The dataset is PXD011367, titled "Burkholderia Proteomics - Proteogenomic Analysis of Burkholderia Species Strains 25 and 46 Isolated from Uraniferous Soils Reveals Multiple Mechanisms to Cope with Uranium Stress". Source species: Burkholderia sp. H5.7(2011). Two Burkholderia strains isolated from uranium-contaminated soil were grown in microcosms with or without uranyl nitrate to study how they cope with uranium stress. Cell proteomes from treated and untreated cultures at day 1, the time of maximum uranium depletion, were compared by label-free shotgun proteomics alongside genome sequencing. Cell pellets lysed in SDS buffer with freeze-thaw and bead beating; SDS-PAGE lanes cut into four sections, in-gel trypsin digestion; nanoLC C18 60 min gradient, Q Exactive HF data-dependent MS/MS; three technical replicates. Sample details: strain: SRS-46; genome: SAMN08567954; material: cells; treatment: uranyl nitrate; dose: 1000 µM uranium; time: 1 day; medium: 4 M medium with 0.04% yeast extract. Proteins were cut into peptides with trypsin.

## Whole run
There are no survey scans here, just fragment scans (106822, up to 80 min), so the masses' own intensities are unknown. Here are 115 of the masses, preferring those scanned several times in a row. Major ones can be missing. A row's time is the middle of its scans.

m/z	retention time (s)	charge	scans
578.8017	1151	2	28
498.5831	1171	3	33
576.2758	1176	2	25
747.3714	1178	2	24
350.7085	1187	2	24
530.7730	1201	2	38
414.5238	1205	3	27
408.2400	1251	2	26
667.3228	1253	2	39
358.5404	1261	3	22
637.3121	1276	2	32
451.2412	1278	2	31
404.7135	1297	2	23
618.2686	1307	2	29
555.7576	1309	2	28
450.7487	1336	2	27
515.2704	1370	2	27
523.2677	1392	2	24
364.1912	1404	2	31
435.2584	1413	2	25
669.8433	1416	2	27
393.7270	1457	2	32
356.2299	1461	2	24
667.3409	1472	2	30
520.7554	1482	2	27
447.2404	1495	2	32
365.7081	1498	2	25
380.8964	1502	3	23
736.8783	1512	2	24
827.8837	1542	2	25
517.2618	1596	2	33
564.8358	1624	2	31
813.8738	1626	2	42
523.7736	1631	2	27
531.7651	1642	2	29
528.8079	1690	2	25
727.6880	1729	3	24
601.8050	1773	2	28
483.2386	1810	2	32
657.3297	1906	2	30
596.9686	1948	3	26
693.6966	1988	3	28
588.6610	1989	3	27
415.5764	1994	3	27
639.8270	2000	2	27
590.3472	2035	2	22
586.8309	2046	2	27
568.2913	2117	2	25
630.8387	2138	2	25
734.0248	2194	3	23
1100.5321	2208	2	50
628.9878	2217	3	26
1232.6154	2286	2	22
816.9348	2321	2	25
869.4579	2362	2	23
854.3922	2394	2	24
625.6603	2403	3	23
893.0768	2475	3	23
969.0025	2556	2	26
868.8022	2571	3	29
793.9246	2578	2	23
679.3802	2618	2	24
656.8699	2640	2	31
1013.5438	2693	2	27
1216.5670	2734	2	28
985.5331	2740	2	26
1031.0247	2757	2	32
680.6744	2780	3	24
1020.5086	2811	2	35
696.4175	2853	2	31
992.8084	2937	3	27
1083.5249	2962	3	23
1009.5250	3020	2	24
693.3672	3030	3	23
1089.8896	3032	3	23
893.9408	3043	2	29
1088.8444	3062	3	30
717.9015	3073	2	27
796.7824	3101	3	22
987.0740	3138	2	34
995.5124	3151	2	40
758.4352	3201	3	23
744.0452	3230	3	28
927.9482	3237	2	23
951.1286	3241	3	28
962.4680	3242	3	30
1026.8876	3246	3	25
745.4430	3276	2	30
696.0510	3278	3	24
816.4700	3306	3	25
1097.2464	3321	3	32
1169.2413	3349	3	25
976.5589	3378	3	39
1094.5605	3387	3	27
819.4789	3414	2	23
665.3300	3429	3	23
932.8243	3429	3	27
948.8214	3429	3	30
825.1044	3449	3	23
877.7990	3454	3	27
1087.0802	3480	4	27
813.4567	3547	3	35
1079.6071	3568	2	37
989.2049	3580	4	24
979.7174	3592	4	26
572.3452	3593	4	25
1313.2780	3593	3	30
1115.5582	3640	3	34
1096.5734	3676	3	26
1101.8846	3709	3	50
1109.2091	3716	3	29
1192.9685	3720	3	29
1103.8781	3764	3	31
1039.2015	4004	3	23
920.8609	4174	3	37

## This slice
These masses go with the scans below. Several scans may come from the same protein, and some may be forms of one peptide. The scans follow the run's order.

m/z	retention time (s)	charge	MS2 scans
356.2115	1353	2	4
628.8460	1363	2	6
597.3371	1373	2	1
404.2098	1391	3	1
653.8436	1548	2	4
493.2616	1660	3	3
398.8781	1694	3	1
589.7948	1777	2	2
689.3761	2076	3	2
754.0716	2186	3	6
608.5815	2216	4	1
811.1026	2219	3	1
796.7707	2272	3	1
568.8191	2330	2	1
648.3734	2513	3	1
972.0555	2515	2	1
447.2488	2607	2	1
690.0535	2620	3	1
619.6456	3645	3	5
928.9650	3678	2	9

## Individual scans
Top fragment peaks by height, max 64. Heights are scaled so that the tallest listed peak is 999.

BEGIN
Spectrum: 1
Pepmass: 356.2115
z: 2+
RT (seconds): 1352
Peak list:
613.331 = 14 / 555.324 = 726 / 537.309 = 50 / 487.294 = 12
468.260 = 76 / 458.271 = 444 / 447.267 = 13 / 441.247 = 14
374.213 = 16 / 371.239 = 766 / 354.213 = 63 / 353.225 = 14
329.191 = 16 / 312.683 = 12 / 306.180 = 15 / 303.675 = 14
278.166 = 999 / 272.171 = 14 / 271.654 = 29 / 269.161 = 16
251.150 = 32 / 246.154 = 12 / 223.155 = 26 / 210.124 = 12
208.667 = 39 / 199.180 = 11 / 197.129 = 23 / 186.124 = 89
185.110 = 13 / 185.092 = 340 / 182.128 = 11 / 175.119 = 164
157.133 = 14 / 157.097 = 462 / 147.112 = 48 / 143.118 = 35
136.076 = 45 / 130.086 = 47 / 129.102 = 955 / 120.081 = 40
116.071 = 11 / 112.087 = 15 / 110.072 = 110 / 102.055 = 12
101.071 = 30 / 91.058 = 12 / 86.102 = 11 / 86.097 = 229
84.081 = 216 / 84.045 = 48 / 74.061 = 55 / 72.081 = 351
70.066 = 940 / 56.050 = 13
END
Matched peaks: 70.066 imm(P), 72.081 imm(V), 112.087 imm(R-NH3), 129.102 a2, 157.097 b2, 175.119 y1, 185.092 int PS, 197.129 int VP, 269.161 y5-H2O^2+, 278.166 y5^2+, 354.213 y3-NH3, 371.239 y3, 441.247 y4-NH3, 458.271 y4, 555.324 y5
Top hit: GVPSPVR, probability 50%; something unlisted, probability 50%
Source protein: Isocitrate dehydrogenase [NADP] (VL15_38600, A0A0J5VW45, Burkholderia cepacia), if the peptide is right

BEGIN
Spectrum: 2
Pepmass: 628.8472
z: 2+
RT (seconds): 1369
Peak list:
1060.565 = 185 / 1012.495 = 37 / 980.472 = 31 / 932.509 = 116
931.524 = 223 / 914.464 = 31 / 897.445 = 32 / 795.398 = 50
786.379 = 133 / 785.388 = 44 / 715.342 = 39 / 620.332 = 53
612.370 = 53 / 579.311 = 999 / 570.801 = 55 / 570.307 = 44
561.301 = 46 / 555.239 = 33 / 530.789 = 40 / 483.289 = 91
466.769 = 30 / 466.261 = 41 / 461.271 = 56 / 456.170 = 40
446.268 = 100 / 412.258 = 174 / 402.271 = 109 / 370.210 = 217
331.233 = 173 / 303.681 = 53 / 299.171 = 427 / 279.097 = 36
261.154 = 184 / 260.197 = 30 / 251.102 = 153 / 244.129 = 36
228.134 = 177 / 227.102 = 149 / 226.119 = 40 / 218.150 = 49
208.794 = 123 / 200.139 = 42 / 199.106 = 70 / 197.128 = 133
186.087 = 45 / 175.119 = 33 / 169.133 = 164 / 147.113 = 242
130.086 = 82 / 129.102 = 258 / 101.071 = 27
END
Matched peaks: 129.102 y1-H2O, 130.086 y1-NH3, 147.113 y1, 169.133 a2, 197.128 b2, 199.106 int PE-CO, 227.102 int PE, 244.129 y2-NH3, 261.154 y2, 456.170 int PEGGD, 461.271 y4, 466.261 y9^2+, 530.789 y10^2+, 555.239 b6, 570.307 y11-H2O^2+, 570.801 y11-NH3^2+, 579.311 y11^2+, 620.332 precursor-NH3^2+, 931.524 y9, 1060.565 y10
Top hit: VPEGGDKITVNK, probability 99%
Source protein: Isocitrate dehydrogenase [NADP] (VL15_38600, A0A0J5VW45, Burkholderia cepacia)

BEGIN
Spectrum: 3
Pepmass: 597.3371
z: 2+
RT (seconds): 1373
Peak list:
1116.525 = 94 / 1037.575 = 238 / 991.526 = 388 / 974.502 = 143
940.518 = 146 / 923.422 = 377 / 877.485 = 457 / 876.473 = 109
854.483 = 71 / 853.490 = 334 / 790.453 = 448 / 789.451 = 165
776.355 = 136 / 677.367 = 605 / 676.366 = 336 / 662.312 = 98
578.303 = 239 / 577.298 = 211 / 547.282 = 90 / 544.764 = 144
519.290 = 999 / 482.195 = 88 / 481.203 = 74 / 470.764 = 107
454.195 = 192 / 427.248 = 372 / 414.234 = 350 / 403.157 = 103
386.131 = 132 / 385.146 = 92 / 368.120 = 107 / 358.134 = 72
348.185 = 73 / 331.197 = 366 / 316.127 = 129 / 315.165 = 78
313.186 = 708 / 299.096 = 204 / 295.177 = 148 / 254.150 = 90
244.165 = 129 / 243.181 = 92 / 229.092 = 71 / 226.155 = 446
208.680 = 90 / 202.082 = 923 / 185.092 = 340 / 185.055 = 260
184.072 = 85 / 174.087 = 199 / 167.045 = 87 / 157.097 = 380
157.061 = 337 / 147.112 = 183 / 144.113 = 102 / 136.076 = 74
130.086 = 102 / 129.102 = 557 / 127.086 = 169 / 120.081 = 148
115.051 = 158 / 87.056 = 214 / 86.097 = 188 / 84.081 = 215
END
Matched peaks: 84.081 imm(K-NH3), 129.102 a2, 130.086 y1-NH3, 147.112 y1, 157.097 b2, 226.155 a3, 254.150 b3, 427.248 y7^2+, 470.764 y8^2+, 519.290 y9^2+, 853.490 y7, 940.518 y8, 1037.575 y9
Top hit: GVPSPVREPQK, probability 85%; something unlisted, probability 15%
Source protein: Isocitrate dehydrogenase [NADP] (VL15_38600, A0A0J5VW45, Burkholderia cepacia)

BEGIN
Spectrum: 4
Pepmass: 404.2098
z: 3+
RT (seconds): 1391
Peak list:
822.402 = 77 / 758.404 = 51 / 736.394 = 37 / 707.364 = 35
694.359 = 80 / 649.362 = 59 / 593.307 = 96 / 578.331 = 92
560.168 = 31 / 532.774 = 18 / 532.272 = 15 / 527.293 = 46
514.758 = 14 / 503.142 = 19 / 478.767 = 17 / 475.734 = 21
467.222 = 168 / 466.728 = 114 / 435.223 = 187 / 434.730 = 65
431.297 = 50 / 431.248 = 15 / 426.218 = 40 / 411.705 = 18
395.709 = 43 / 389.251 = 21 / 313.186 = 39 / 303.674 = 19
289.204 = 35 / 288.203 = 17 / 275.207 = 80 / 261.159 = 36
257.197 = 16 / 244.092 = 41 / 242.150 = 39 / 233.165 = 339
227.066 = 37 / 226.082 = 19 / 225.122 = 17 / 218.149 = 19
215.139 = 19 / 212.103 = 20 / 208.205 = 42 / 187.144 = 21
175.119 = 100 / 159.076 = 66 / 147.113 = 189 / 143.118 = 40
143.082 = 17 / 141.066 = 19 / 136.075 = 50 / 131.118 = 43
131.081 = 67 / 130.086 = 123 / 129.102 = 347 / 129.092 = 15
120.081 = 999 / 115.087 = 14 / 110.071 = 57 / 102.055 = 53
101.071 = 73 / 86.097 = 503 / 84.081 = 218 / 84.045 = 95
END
Matched peaks: 84.045 imm(E-H2O), 84.081 imm(K-NH3), 86.097 imm(L/I), 101.071 imm(Q), 102.055 imm(E), 120.081 imm(F), 129.102 y1-H2O, 130.086 y1-NH3, 147.113 y1, 233.165 a2, 242.150 int LQ, 244.092 int QD, 257.197 y2-H2O, 261.159 b2, 275.207 y2, 411.705 y7^2+, 431.297 y4, 466.728 y8-H2O^2+, 467.222 y8-NH3^2+, 475.734 y8^2+, 532.272 y9^2+, 532.774 y9^2+ M+1, 578.331 y5, 758.404 y7-CH4SO, 822.402 y7
Top hit: FLQDEM[Oxidation]GVKK, probability 99%
Source protein: Isocitrate dehydrogenase [NADP] (VL15_38600, A0A0J5VW45, Burkholderia cepacia)

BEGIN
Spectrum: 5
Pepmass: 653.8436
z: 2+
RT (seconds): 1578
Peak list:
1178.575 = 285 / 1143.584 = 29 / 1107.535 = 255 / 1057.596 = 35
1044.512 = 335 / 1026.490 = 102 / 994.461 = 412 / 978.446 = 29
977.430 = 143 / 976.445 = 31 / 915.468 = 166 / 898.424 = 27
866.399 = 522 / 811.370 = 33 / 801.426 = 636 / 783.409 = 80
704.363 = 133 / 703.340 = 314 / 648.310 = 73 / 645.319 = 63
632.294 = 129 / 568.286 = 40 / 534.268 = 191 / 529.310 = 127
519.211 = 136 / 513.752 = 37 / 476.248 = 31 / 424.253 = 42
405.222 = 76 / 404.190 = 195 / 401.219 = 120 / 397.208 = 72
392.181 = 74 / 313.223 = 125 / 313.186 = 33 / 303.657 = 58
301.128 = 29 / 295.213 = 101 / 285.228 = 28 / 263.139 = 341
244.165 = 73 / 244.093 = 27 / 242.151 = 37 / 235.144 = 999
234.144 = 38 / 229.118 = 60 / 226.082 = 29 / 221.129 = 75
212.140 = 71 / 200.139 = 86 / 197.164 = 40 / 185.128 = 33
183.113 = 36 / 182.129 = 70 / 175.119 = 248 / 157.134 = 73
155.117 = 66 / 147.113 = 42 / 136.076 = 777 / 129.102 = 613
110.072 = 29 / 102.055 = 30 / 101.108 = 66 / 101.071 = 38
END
Matched peaks: 101.071 imm(Q), 101.108 a1, 136.076 imm(Y), 157.134 int AI-CO, 175.119 y1, 182.129 b2-H2O, 183.113 b2-NH3, 185.128 int AI, 200.139 b2, 229.118 int ID, 242.151 int IQ, 285.228 a3, 295.213 b3-H2O, 313.186 int AIQ, 313.223 b3, 404.190 y3, 424.253 b4-NH3, 476.248 int AIQY, 519.211 y4, 632.294 y5, 645.319 precursor-NH3^2+, 703.340 y6, 866.399 y7, 976.445 y8-H2O, 977.430 y8-NH3, 994.461 y8, 1107.535 y9, 1178.575 y10
Top hit: KAIQYAIDNDR, probability 99%
Source protein: Isocitrate dehydrogenase [NADP] (VL15_38600, A0A0J5VW45, Burkholderia cepacia)

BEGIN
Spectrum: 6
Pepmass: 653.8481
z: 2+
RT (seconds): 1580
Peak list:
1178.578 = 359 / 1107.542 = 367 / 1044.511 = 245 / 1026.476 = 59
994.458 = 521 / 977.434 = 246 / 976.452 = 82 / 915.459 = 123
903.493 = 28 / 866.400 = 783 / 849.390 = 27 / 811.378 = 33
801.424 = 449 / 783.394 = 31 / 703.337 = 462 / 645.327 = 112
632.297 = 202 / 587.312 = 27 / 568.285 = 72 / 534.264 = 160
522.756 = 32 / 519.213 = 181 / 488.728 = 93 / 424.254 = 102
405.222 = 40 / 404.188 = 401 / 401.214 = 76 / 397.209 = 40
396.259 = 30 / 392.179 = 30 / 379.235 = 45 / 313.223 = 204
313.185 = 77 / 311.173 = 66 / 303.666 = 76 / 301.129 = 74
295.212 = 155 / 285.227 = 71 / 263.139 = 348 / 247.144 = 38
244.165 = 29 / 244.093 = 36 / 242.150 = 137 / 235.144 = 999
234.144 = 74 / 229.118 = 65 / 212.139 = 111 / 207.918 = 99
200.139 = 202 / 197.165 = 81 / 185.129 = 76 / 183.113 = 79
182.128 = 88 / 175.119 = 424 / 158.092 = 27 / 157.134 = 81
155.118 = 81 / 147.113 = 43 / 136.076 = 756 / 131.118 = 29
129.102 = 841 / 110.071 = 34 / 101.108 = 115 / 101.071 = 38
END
Same precursor as scan 5 and at about the same time. Recurring here: scan 5's y3, y4, y5, y6, y7, y8, y9 and y10.
Matched peaks: 101.071 imm(Q), 101.108 a1, 136.076 imm(Y), 157.134 int AI-CO, 158.092 y1-NH3, 175.119 y1, 182.128 b2-H2O, 183.113 b2-NH3, 185.129 int AI, 200.139 b2, 229.118 int ID, 242.150 int IQ, 285.227 a3, 295.212 b3-H2O, 313.185 int AIQ, 313.223 b3, 404.188 y3, 424.254 b4-NH3, 488.728 y8-H2O^2+, 519.213 y4, 587.312 b5-NH3, 632.297 y5, 645.327 precursor-NH3^2+, 703.337 y6, 866.400 y7, 903.493 b8, 976.452 y8-H2O, 977.434 y8-NH3, 994.458 y8, 1107.542 y9, 1178.578 y10
Top hit: KAIQYAIDNDR, probability 90%
Source protein: Isocitrate dehydrogenase [NADP] (VL15_38600, A0A0J5VW45, Burkholderia cepacia)

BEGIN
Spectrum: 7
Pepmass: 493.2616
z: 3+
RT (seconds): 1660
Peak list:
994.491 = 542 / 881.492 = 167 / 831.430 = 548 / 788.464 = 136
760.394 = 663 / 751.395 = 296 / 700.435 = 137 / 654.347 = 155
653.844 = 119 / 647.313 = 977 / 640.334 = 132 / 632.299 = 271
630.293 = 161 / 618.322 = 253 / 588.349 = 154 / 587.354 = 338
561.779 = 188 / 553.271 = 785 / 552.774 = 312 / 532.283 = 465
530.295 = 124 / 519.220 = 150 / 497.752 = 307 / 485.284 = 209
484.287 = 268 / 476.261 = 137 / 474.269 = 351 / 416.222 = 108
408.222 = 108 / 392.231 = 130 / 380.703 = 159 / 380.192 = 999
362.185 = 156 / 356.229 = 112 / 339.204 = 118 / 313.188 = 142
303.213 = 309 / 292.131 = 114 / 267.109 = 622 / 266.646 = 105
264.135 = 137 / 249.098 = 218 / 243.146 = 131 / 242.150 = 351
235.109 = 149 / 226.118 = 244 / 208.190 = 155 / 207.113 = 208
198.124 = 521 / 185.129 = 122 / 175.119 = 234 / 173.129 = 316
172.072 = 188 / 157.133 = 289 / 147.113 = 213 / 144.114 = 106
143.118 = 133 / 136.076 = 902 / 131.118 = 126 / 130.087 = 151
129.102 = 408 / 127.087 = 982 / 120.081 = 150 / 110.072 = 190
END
Matched peaks: 129.102 y1-H2O, 130.087 y1-NH3, 136.076 imm(Y), 144.114 a1, 147.113 y1, 157.133 int AI-CO, 185.129 int AI, 207.113 int YA-CO, 226.118 b2-NH3, 235.109 int YA, 242.150 int IQ, 243.146 b2, 264.135 int QY-CO, 266.646 y4^2+, 292.131 int QY, 303.213 y2, 313.188 int AIQ, 339.204 b3-NH3, 356.229 b3, 380.703 y6^2+, 416.222 y7^2+, 484.287 b4, 497.752 y8^2+, 532.283 y4, 552.774 y9-H2O^2+, 553.271 y9-NH3^2+, 561.779 y9^2+, 618.322 y10^2+, 630.293 y5-NH3, 647.313 y5, 653.844 y11^2+, 654.347 y11^2+ M+1, 760.394 y6, 831.430 y7, 994.491 y8
Top hit: K[Carbamyl]AIQYAIDNDRK, probability 60%; [Carbamyl]-KAIQYAIDNDRK, probability 30%
The peaks do not settle the modification site.
Source protein: Isocitrate dehydrogenase [NADP] (VL15_38600, A0A0J5VW45, Burkholderia cepacia)

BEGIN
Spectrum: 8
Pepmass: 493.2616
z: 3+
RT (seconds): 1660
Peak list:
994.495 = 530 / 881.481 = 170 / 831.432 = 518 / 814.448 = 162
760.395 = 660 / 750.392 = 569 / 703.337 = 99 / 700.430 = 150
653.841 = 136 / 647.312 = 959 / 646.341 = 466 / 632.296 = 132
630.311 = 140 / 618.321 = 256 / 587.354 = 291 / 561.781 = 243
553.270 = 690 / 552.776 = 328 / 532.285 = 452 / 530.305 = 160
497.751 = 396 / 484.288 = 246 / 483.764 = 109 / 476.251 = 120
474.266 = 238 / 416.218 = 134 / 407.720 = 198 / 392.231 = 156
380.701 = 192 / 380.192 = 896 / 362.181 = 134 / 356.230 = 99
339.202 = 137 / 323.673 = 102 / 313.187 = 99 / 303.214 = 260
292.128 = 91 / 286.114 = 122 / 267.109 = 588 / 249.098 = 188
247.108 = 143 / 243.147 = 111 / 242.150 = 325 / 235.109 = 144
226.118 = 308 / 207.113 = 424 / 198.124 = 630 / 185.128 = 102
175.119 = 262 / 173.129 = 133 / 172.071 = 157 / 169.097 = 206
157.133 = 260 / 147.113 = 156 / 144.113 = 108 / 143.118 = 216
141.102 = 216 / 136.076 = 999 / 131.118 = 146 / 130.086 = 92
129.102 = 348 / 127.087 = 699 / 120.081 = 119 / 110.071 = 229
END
Matched peaks: 129.102 y1-H2O, 130.086 y1-NH3, 136.076 imm(Y), 144.113 a1, 147.113 y1, 157.133 int AI-CO, 185.128 int AI, 207.113 int YA-CO, 226.118 b2-NH3, 235.109 int YA, 242.150 int IQ, 243.147 b2, 292.128 int QY, 303.214 y2, 313.187 int AIQ, 339.202 b3-NH3, 356.230 b3, 380.701 y6^2+, 416.218 y7^2+, 476.251 int AIQY, 484.288 b4, 497.751 y8^2+, 532.285 y4, 552.776 y9-H2O^2+, 553.270 y9-NH3^2+, 561.781 y9^2+, 618.321 y10^2+, 647.312 y5, 653.841 y11^2+, 760.395 y6, 814.448 b7-NH3, 831.432 y7, 994.495 y8
Top hit: [Carbamyl]-KAIQYAIDNDRK, probability 45%; K[Carbamyl]AIQYAIDNDRK, probability 45%
The peaks do not settle the modification site.
Source protein: Isocitrate dehydrogenase [NADP] (VL15_38600, A0A0J5VW45, Burkholderia cepacia)

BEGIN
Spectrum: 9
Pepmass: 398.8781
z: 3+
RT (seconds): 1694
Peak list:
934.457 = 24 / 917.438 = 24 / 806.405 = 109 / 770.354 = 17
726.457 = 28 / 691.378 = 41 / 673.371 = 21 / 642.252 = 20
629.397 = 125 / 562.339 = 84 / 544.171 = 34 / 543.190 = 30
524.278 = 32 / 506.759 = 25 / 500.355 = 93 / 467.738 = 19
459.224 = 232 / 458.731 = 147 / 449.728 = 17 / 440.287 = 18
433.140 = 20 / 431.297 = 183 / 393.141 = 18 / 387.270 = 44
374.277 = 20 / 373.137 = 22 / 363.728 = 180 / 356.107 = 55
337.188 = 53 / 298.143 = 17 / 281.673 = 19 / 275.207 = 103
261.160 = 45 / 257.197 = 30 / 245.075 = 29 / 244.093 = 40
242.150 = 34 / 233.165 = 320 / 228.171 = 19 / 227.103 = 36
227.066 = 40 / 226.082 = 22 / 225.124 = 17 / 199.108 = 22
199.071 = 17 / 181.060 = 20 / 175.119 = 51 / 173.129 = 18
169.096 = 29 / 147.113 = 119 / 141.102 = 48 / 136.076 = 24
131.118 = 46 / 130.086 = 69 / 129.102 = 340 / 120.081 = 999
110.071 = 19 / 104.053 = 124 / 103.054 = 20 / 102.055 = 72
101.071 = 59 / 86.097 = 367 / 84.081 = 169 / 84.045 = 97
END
Relative to scan 4, the neutral mass is about 16.00 Da lighter. Shared peaks include scan 4's b2, y1, y2 and y4. Moved by the same mass, divided by the ion's charge: that scan's y5 to 562.339, y7 to 806.405, y8^2+ to 467.738, y9^2+ to 524.278.
Matched peaks: 84.045 imm(E-H2O), 84.081 imm(K-NH3), 86.097 imm(L/I), 101.071 imm(Q), 102.055 imm(E), 104.053 imm(M), 120.081 imm(F), 129.102 y1-H2O, 130.086 y1-NH3, 147.113 y1, 227.066 int DE-H2O, 228.171 int VK, 233.165 a2, 242.150 int LQ, 244.093 int QD, 245.075 int DE, 257.197 y2-H2O, 261.160 b2, 275.207 y2, 281.673 y5^2+, 337.188 y6-H2O^2+, 373.137 int QDE, 374.277 y3, 431.297 y4, 433.140 int DEMG, 458.731 y8-H2O^2+, 459.224 y8-NH3^2+, 467.738 y8^2+, 524.278 y9^2+, 562.339 y5, 673.371 y6-H2O, 691.378 y6, 806.405 y7, 917.438 y8-NH3, 934.457 y8
Top hit: FLQDEMGVKK, probability 99%
Source protein: Isocitrate dehydrogenase [NADP] (VL15_38600, A0A0J5VW45, Burkholderia cepacia)

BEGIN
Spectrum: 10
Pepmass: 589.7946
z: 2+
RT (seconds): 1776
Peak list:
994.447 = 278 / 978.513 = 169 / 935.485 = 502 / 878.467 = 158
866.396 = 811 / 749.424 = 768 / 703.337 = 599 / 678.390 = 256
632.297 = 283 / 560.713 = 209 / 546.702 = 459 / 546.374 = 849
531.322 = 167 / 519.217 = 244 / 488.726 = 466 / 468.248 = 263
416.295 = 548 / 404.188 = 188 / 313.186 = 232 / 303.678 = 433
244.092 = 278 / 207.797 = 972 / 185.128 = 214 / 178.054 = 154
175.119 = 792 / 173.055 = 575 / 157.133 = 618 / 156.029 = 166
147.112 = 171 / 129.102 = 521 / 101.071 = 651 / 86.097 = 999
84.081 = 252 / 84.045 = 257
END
Compared with scan 5, the neutral mass is about 128.10 Da lighter. Recurring here: scan 5's y1, y3, y4, y5, y6, y7 and y8. Shifted by that mass: that scan's b3 to 185.128 (b2 here).
Matched peaks: 84.045 imm(Q-NH3), 86.097 imm(L/I), 101.071 imm(Q), 157.133 a2, 175.119 y1, 185.128 b2, 313.186 b3, 404.188 y3, 488.726 y8-H2O^2+, 519.217 y4, 632.297 y5, 703.337 y6, 866.396 y7, 994.447 y8
Top hit: AIQYAIDNDR, probability 99%
Source protein: Isocitrate dehydrogenase [NADP] (VL15_38600, A0A0J5VW45, Burkholderia cepacia)

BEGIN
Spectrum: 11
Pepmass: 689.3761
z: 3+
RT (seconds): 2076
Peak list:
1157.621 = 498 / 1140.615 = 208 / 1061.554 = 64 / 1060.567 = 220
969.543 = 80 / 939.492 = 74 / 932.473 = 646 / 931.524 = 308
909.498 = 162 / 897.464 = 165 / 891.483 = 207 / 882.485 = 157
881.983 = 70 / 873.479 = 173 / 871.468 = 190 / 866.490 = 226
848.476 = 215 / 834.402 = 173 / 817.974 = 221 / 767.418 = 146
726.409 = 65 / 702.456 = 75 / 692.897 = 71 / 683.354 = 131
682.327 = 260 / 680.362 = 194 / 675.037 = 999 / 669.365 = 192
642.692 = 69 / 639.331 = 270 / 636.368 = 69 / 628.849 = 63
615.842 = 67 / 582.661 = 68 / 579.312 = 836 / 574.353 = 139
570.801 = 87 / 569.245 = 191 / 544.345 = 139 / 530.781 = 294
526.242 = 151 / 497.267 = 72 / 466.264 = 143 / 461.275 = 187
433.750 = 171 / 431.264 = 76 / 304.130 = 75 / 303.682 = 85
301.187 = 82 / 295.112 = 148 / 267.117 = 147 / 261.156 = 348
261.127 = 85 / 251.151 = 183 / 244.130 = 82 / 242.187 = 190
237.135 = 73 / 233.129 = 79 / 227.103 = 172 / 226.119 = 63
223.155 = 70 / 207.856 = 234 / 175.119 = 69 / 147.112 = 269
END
Compared with scan 2, the neutral mass is about 809.43 Da heavier. The peaks in common include scan 2's y1, y2, y4, y9, y9^2+, y10, y10^2+ and y11^2+.
Matched peaks: 147.112 y1, 223.155 int HI-CO, 227.103 int PE, 242.187 int IK, 244.130 y2-NH3, 251.151 int HI, 261.156 y2, 304.130 b2, 461.275 y4, 466.264 y9^2+, 530.781 y10^2+, 569.245 b4, 570.801 y11-NH3^2+, 574.353 y5, 579.312 y11^2+, 628.849 y12^2+, 642.692 y17^3+, 682.327 b5, 692.897 y13^2+, 702.456 y6, 817.974 y15^2+, 873.479 y16-NH3^2+, 881.983 y16^2+, 891.483 b7-H2O, 909.498 b7, 931.524 y9, 1060.567 y10, 1157.621 y11
Top hit: [Carbamyl]-PYQHIKVPEGGDKITVNK, probability 75%; something unlisted, probability 25%
Source protein: Isocitrate dehydrogenase [NADP] (VL15_38600, A0A0J5VW45, Burkholderia cepacia), if the peptide is right

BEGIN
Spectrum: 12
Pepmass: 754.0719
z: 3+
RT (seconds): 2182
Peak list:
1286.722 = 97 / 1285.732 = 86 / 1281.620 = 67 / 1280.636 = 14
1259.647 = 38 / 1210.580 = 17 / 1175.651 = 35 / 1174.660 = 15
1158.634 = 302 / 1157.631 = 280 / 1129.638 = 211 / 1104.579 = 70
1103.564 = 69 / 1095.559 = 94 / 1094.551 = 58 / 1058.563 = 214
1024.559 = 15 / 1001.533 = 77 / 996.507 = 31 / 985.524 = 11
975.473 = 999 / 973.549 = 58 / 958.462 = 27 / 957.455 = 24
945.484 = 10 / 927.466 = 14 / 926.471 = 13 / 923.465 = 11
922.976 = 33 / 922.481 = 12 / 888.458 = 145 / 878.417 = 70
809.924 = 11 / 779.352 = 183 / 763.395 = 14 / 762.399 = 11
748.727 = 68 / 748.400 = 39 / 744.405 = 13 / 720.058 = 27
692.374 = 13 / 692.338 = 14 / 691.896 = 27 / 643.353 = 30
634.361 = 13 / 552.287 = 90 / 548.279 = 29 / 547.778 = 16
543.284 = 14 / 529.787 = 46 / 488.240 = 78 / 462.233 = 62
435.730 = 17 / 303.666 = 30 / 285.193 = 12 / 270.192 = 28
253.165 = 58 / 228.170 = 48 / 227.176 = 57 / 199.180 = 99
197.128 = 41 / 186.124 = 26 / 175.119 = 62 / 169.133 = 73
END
Matched peaks: 169.133 int PV-CO, 175.119 y1, 197.128 int PV, 228.170 int VK, 253.165 b2-NH3, 270.192 b2, 285.193 int GVK, 435.730 b8-H2O^2+, 462.233 y4, 488.240 y9^2+, 529.787 b10^2+, 543.284 y10-H2O^2+, 552.287 y10^2+, 634.361 b12-H2O^2+, 643.353 b5, 691.896 b13^2+, 744.405 b6, 748.400 precursor-NH3^3+, 779.352 y7, 878.417 y8, 888.458 b8, 922.481 y18^2+, 957.455 y9-H2O, 958.462 y9-NH3, 973.549 a9, 975.473 y9, 1001.533 b9, 1058.563 b10, 1103.564 y10, 1129.638 a11, 1157.631 b11, 1158.634 b11 M+1, 1259.647 y12, 1285.732 b12
Top hit: IRFPETSGIGVKPVSTEGTER, probability 99%
Source protein: Isocitrate dehydrogenase [NADP] (VL15_38600, A0A0J5VW45, Burkholderia cepacia)

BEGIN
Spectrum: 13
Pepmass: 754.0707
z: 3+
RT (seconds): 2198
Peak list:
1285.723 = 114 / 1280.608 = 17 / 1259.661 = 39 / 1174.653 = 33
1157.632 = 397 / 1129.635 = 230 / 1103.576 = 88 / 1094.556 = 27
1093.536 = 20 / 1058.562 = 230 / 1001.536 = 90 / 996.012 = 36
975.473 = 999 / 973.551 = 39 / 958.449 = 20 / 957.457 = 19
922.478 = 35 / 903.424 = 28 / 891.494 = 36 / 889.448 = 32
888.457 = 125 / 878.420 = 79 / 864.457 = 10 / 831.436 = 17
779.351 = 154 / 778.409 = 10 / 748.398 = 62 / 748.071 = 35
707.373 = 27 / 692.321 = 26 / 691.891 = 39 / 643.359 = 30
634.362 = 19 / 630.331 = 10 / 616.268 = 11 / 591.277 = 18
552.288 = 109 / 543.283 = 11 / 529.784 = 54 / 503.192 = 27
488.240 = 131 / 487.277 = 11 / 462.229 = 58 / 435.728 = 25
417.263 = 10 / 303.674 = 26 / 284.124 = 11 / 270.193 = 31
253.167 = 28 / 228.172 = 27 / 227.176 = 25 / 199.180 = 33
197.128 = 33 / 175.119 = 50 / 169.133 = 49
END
Same precursor as scan 12 and at about the same time. Recurring here: that scan's y7, y8, y9, y9^2+, y10, y10^2+, y12 and y18^2+.
Matched peaks: 169.133 int PV-CO, 175.119 y1, 197.128 int PV, 228.172 int VK, 253.167 b2-NH3, 270.193 b2, 417.263 b3, 435.728 b8-H2O^2+, 462.229 y4, 488.240 y9^2+, 529.784 b10^2+, 543.283 y10-H2O^2+, 552.288 y10^2+, 591.277 y5, 630.331 y12^2+, 634.362 b12-H2O^2+, 643.359 b5, 691.891 b13^2+, 692.321 y6, 748.071 precursor-H2O^3+, 748.398 precursor-NH3^3+, 779.351 y7, 831.436 b7, 878.420 y8, 888.457 b8, 922.478 y18^2+, 957.457 y9-H2O, 958.449 y9-NH3, 973.551 a9, 975.473 y9, 996.012 y19^2+, 1001.536 b9, 1058.562 b10, 1103.576 y10, 1129.635 a11, 1157.632 b11, 1259.661 y12, 1285.723 b12
Top hit: IRFPETSGIGVKPVSTEGTER, probability 99%
Source protein: Isocitrate dehydrogenase [NADP] (VL15_38600, A0A0J5VW45, Burkholderia cepacia)
Apparently also in the isolation window: DYSHILAPATAYGK, 2+, precursor 753.89. Ions: 503.192 b4, 616.268 b5, 707.373 y7, 778.409 y8, 891.494 y9

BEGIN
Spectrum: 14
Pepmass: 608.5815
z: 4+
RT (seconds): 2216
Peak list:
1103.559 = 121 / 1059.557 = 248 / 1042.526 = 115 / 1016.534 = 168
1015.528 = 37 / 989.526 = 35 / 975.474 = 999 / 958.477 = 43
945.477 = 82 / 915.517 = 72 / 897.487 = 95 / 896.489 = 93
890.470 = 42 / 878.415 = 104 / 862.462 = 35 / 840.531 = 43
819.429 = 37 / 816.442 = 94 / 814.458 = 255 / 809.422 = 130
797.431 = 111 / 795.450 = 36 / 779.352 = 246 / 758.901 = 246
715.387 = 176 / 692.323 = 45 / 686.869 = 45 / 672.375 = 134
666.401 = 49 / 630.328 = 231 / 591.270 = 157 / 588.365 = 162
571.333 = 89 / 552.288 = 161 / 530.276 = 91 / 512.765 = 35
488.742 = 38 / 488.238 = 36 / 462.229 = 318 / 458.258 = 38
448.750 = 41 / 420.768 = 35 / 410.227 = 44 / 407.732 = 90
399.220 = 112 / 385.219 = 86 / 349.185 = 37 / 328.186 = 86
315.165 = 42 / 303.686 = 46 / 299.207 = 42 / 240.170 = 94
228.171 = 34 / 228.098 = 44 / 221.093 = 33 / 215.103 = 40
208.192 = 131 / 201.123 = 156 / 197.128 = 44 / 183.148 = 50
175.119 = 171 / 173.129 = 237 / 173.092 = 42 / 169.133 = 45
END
Compared with scan 12, this peptide measures about 171.10 Da heavier. The peaks in common include that scan's y1, y4, y7, y8, y9, y9^2+, y10 and y10^2+. Shifted by that mass: that scan's b5 to 814.458 (b6 here), b6 to 915.517 (b7 here), b8 to 1059.557 (b9 here).
Matched peaks: 169.133 int PV-CO, 175.119 y1, 197.128 int PV, 228.171 int VK, 315.165 int SGIG, 399.220 b6-NH3^2+, 407.732 b6^2+, 458.258 b7^2+, 462.229 y4, 488.238 y9^2+, 488.742 y9^2+ M+1, 530.276 b9^2+, 552.288 y10^2+, 571.333 b4-NH3, 588.365 b4, 591.270 y5, 630.328 y12^2+, 686.869 y13^2+, 692.323 y6, 715.387 y14^2+, 758.901 y15^2+, 779.352 y7, 797.431 b6-NH3, 809.422 y16^2+, 814.458 b6, 878.415 y8, 897.487 b7-H2O, 915.517 b7, 975.474 y9, 1042.526 b9-NH3, 1059.557 b9, 1103.559 y10
Top hit: [Carbamyl]-KIRFPETSGIGVKPVSTEGTER, probability 60%; K[Carbamyl]IRFPETSGIGVKPVSTEGTER, probability 25%
The peaks do not settle the modification site.
Source protein: Isocitrate dehydrogenase [NADP] (VL15_38600, A0A0J5VW45, Burkholderia cepacia)

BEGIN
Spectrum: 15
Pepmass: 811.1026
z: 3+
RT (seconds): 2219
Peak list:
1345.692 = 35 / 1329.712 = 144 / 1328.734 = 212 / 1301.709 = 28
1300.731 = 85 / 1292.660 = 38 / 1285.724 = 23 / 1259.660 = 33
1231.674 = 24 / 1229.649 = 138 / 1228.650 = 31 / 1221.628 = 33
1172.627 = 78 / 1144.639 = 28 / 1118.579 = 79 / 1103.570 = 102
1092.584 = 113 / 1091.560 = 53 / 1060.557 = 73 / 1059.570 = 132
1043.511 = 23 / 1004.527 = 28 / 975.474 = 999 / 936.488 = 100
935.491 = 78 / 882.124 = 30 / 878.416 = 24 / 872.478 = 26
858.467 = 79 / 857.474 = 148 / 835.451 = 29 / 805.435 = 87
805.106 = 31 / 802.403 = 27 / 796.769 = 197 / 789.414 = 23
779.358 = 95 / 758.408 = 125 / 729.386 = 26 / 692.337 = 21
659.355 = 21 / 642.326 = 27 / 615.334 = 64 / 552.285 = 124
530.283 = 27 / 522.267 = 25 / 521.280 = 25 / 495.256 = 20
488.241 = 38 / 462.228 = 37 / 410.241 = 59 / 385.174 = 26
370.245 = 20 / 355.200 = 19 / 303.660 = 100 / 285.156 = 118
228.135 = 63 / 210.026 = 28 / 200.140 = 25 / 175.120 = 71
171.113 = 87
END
Matched peaks: 171.113 int GI, 175.120 y1, 228.135 int GIG, 462.228 y4, 488.241 y9^2+, 521.280 b9-H2O^2+, 530.283 b9^2+, 552.285 y10^2+, 615.334 b11^2+, 779.358 y7, 805.106 precursor-H2O^3+, 805.435 precursor-NH3^3+, 878.416 y8, 975.474 y9, 1059.570 b9, 1103.570 y10, 1172.627 b10, 1229.649 b11, 1259.660 y12, 1300.731 a12, 1328.734 b12
Top hit: K[Carbamyl]IRFPETSGIGVKPVSTEGTER, probability 35%; something unlisted, probability 65%
Source protein: Isocitrate dehydrogenase [NADP] (VL15_38600, A0A0J5VW45, Burkholderia cepacia), if the peptide is right

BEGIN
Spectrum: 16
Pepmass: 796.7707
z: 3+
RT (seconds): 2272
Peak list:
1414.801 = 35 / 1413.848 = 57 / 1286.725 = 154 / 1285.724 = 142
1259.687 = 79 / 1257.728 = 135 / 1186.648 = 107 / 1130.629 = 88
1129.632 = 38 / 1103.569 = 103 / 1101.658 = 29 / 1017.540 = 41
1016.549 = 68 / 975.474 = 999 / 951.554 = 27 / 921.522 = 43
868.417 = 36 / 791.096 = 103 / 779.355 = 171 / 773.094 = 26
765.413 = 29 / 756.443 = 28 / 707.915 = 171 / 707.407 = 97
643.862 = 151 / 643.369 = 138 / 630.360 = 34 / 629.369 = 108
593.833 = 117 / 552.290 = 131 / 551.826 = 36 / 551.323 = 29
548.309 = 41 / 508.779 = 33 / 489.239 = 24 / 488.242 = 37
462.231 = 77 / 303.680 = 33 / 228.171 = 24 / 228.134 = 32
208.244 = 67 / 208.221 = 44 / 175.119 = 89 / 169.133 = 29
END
Relative to scan 12, the neutral mass is about 128.10 Da heavier. Recurring here: scan 12's y1, y4, y7, y9, y9^2+, y10 and y10^2+. Shifted by that mass, divided by the ion's charge: that scan's b8 to 1016.549 (b9 here), b9 to 1129.632 (b10 here), b10 to 1186.648 (b11 here), b10^2+ to 593.833 (b11^2+ here), b11 to 1285.724 (b12 here).
Matched peaks: 175.119 y1, 228.134 int GIG, 228.171 int VK, 462.231 y4, 488.242 y9^2+, 508.779 b9^2+, 552.290 y10^2+, 593.833 b11^2+, 643.369 b12^2+, 707.407 b13^2+, 779.355 y7, 791.096 precursor-NH3^3+, 975.474 y9, 1016.549 b9, 1103.569 y10, 1129.632 b10, 1186.648 b11, 1257.728 a12, 1285.724 b12, 1286.725 b12 M+1
Top hit: KIRFPETSGIGVKPVSTEGTER, probability 90%
Source protein: Isocitrate dehydrogenase [NADP] (VL15_38600, A0A0J5VW45, Burkholderia cepacia)

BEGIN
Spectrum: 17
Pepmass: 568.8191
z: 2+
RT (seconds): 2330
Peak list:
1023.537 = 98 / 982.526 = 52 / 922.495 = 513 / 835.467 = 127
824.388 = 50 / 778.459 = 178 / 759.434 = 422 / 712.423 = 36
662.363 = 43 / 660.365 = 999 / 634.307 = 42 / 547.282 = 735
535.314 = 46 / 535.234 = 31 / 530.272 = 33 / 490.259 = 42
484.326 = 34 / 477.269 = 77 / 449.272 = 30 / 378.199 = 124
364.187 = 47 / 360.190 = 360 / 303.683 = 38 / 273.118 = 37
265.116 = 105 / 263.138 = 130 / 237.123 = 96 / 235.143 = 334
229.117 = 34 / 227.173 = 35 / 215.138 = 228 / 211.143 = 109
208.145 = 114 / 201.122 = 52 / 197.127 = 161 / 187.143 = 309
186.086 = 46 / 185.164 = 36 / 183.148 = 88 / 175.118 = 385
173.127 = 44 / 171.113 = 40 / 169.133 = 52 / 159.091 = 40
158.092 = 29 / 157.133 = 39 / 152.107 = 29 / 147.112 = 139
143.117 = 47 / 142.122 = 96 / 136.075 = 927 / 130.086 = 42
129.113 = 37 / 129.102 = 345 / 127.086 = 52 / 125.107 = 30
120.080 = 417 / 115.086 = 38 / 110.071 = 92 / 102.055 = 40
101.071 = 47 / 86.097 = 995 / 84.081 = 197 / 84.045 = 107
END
Matched peaks: 86.097 imm(L/I), 129.113 imm(R), 136.075 imm(Y), 143.117 int IG-CO, 158.092 y1-NH3, 171.113 int IG, 173.127 int SL-CO, 175.118 y1, 187.143 a2, 197.127 b2-H2O, 201.122 int SL, 215.138 b2, 229.117 int LD, 235.143 int YV-CO, 237.123 int TY-CO, 263.138 int YV, 265.116 int TY, 273.118 y2-NH3, 360.190 b3-H2O, 364.187 int TYV, 378.199 b3, 449.272 a4, 477.269 b4, 490.259 y4, 547.282 y5, 660.365 y6, 759.434 y7, 922.495 y8, 1023.537 y9
Top hit: LTYVIGSLDR, probability 99%
Source protein: MarR family transcriptional regulator (BGV66_06315, A0ABD6Q7S9, Burkholderia ubonensis)

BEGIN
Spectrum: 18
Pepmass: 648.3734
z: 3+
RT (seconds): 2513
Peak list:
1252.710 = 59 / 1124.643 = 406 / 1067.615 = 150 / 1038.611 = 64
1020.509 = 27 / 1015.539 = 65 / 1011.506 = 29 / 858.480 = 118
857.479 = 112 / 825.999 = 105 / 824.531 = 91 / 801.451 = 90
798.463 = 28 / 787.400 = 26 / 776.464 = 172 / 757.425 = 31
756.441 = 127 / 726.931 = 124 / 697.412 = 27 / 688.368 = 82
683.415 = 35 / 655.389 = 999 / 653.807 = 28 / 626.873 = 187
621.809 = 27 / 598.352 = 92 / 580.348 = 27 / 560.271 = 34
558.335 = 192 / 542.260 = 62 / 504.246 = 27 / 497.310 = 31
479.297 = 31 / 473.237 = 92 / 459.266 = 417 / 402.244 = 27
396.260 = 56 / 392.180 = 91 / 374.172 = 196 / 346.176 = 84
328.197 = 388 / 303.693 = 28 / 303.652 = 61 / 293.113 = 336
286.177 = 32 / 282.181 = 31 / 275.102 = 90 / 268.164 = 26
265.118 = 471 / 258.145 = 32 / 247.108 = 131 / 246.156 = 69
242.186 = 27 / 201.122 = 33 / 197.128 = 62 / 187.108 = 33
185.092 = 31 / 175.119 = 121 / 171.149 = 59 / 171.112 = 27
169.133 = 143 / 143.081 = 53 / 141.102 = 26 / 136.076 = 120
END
Matched peaks: 136.076 imm(Y), 169.133 int PV-CO, 171.112 int GI, 175.119 y1, 187.108 int VS, 197.128 int PV, 201.122 int SI, 242.186 int IK, 265.118 a2, 268.164 int GPL, 275.102 b2-H2O, 286.177 int VVS, 293.113 b2, 328.197 y7^2+, 374.172 b3-H2O, 392.180 b3, 396.260 int IKGP, 402.244 y4, 459.266 y5, 473.237 b4-H2O, 558.335 y6, 560.271 b5-H2O, 626.873 y13^2+, 655.389 y7, 683.415 y14^2+, 726.931 y15^2+, 756.441 y8, 776.464 y16^2+, 801.451 b7-H2O, 825.999 y17^2+, 857.479 y9, 858.480 b8-H2O, 1067.615 y11, 1124.643 y12
Top hit: EYVVSIKGPLTTPVGGGIR, probability 99%
Source protein: Isocitrate dehydrogenase [NADP] (VL15_38600, A0A0J5VW45, Burkholderia cepacia)

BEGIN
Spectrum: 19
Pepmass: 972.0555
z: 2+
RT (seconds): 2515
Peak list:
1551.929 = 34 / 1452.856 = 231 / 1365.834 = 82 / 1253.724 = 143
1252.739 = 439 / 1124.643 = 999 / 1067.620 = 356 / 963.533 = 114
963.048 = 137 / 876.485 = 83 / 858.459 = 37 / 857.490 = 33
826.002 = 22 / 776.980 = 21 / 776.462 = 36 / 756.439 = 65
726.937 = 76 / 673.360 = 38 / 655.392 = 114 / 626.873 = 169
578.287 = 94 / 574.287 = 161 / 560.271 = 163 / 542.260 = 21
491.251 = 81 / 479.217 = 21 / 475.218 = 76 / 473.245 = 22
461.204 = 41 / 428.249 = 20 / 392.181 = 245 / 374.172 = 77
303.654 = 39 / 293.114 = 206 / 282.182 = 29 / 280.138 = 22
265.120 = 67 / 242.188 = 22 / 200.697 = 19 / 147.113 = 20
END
Same neutral mass as scan 18, at another charge and at about the same time. Recurring here: that scan's y8, y9, y11, y12, y13^2+, y15^2+, y16^2+ and y17^2+.
Matched peaks: 242.188 int IK, 265.120 a2, 293.114 b2, 374.172 b3-H2O, 392.181 b3, 473.245 b4-H2O, 491.251 b4, 560.271 b5-H2O, 578.287 b5, 626.873 y13^2+, 655.392 y7, 673.360 b6-H2O, 726.937 y15^2+, 756.439 y8, 776.462 y16^2+, 826.002 y17^2+, 857.490 y9, 876.485 b8, 963.048 precursor-H2O^2+, 963.533 precursor-NH3^2+, 1067.620 y11, 1124.643 y12, 1252.739 y13, 1365.834 y14, 1452.856 y15, 1551.929 y16
Top hit: EYVVSIKGPLTTPVGGGIR, probability 99%
Source protein: Isocitrate dehydrogenase [NADP] (VL15_38600, A0A0J5VW45, Burkholderia cepacia)

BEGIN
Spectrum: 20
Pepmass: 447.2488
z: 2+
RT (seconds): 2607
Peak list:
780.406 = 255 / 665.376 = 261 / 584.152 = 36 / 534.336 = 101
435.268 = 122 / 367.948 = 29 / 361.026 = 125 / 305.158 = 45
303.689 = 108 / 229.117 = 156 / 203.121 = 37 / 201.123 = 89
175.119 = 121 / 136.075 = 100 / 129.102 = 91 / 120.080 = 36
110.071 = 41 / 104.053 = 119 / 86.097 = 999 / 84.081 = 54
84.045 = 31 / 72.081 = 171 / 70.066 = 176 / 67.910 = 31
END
Matched peaks: 72.081 imm(V), 86.097 imm(L/I), 104.053 imm(M), 120.080 imm(F), 175.119 y1, 201.123 a2, 229.117 b2, 305.158 y2-NH3, 435.268 y3, 534.336 y4, 665.376 y5, 780.406 y6
Top hit: IDMVIFR, probability 99%
Source protein: Isocitrate dehydrogenase [NADP] (VL15_38600, A0A0J5VW45, Burkholderia cepacia)

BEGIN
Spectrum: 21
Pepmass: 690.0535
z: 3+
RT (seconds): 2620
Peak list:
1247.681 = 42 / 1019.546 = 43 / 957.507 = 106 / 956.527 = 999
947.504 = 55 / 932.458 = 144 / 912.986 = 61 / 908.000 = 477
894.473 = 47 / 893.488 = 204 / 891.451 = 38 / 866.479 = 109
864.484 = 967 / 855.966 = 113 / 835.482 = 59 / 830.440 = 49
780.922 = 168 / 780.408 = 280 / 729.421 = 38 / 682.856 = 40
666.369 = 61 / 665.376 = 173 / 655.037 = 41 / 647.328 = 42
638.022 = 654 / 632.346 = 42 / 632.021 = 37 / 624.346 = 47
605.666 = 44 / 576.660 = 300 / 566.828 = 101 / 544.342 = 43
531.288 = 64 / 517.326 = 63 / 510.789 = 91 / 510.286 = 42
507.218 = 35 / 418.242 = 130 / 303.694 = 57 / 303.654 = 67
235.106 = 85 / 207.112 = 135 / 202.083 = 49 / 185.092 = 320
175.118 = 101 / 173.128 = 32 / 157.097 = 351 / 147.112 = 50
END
Against scan 3, this peptide measures about 874.48 Da heavier. The peaks in common include scan 3's b2. Moved by the same mass, divided by the ion's charge: that scan's y7^2+ to 864.484 (y14^2+ here), y8^2+ to 908.000 (y15^2+ here), y9^2+ to 956.527 (y16^2+ here).
Matched peaks: 157.097 b2, 175.118 y1, 185.092 int PS, 418.242 y3-NH3, 605.666 y15^3+, 638.022 y16^3+, 665.376 y5, 780.408 y6, 855.966 y14-NH3^2+, 864.484 y14^2+, 893.488 y7, 908.000 y15^2+, 947.504 b17^2+, 956.527 y16^2+
Top hit: GVPSPVREPQKIDMVIFR, probability 90%
Source protein: Isocitrate dehydrogenase [NADP] (VL15_38600, A0A0J5VW45, Burkholderia cepacia)

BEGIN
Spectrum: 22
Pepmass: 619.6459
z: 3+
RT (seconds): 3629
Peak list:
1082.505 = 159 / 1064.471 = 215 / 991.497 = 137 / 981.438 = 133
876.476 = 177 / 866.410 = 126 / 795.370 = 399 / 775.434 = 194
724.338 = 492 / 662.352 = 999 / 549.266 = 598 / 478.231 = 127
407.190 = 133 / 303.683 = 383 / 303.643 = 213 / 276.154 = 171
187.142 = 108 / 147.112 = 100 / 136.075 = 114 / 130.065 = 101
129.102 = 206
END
Matched peaks: 129.102 y1-H2O, 147.112 y1, 276.154 y2, 407.190 y3, 478.231 y4, 549.266 y5, 662.352 y6, 724.338 b6, 775.434 y7, 795.370 b7, 866.410 b8, 876.476 y8, 981.438 b9, 991.497 y9, 1064.471 b10-H2O
Top hit: HLGWTEAADTIIAAMEK, probability 99%
Source protein: Isocitrate dehydrogenase [NADP] (VL15_38600, A0A0J5VW45, Burkholderia cepacia)

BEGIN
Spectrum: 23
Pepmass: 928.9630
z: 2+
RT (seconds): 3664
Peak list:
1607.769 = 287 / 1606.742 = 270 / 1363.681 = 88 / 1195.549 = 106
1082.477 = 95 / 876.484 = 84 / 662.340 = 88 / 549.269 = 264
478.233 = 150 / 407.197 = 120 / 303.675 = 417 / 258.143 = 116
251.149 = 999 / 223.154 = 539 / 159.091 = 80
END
Same neutral mass as scan 22, at another charge. Shared peaks include scan 22's y3, y4, y5 and y8.
Matched peaks: 159.091 imm(W), 223.154 a2, 251.149 b2, 258.143 y2-H2O, 407.197 y3, 478.233 y4, 549.269 y5, 876.484 y8, 1082.477 b10, 1363.681 y13
Top hit: HLGWTEAADTIIAAMEK, probability 90%
Source protein: Isocitrate dehydrogenase [NADP] (VL15_38600, A0A0J5VW45, Burkholderia cepacia)

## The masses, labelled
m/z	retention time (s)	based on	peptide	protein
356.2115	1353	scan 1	GVPSPVR (uncertain)	Isocitrate dehydrogenase [NADP] (A0A0J5VW45), if the peptide is right
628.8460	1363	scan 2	VPEGGDKITVNK	Isocitrate dehydrogenase [NADP] (A0A0J5VW45)
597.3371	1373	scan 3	GVPSPVREPQK	Isocitrate dehydrogenase [NADP] (A0A0J5VW45)
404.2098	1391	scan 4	FLQDEM[Oxidation]GVKK	Isocitrate dehydrogenase [NADP] (A0A0J5VW45)
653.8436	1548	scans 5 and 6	KAIQYAIDNDR	Isocitrate dehydrogenase [NADP] (A0A0J5VW45)
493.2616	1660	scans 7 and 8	K[Carbamyl]AIQYAIDNDRK (site uncertain)	Isocitrate dehydrogenase [NADP] (A0A0J5VW45)
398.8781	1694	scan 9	FLQDEMGVKK	Isocitrate dehydrogenase [NADP] (A0A0J5VW45)
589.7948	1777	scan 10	AIQYAIDNDR	Isocitrate dehydrogenase [NADP] (A0A0J5VW45)
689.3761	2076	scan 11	[Carbamyl]-PYQHIKVPEGGDKITVNK (uncertain)	Isocitrate dehydrogenase [NADP] (A0A0J5VW45), if the peptide is right
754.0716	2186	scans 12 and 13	IRFPETSGIGVKPVSTEGTER	Isocitrate dehydrogenase [NADP] (A0A0J5VW45)
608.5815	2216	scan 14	[Carbamyl]-KIRFPETSGIGVKPVSTEGTER (site uncertain)	Isocitrate dehydrogenase [NADP] (A0A0J5VW45)
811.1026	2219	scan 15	K[Carbamyl]IRFPETSGIGVKPVSTEGTER (only a guess)	Isocitrate dehydrogenase [NADP] (A0A0J5VW45), if the peptide is right
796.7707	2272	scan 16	KIRFPETSGIGVKPVSTEGTER	Isocitrate dehydrogenase [NADP] (A0A0J5VW45)
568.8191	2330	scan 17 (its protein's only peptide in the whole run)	LTYVIGSLDR	MarR family transcriptional regulator (A0ABD6Q7S9) (rests on one peptide)
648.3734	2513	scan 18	EYVVSIKGPLTTPVGGGIR	Isocitrate dehydrogenase [NADP] (A0A0J5VW45)
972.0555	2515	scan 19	EYVVSIKGPLTTPVGGGIR	Isocitrate dehydrogenase [NADP] (A0A0J5VW45)
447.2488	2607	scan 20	IDMVIFR	Isocitrate dehydrogenase [NADP] (A0A0J5VW45)
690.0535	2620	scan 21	GVPSPVREPQKIDMVIFR	Isocitrate dehydrogenase [NADP] (A0A0J5VW45)
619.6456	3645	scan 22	HLGWTEAADTIIAAMEK	Isocitrate dehydrogenase [NADP] (A0A0J5VW45)
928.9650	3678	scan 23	HLGWTEAADTIIAAMEK	Isocitrate dehydrogenase [NADP] (A0A0J5VW45)

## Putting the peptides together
- Scans 2, 3, 4, 5, 6, 7, 8, 9, 10, 12, 13, 14, 16, 18, 19, 20, 21, 22 and 23: 12 peptides of Isocitrate dehydrogenase [NADP] (VL15_38600, A0A0J5VW45, Burkholderia cepacia). These scans cover residues 8-19, 96-114, 138-155, 180-210, 214-225 and 368-384 of its 418 residues. Scans 1, 11 and 15 may belong here too.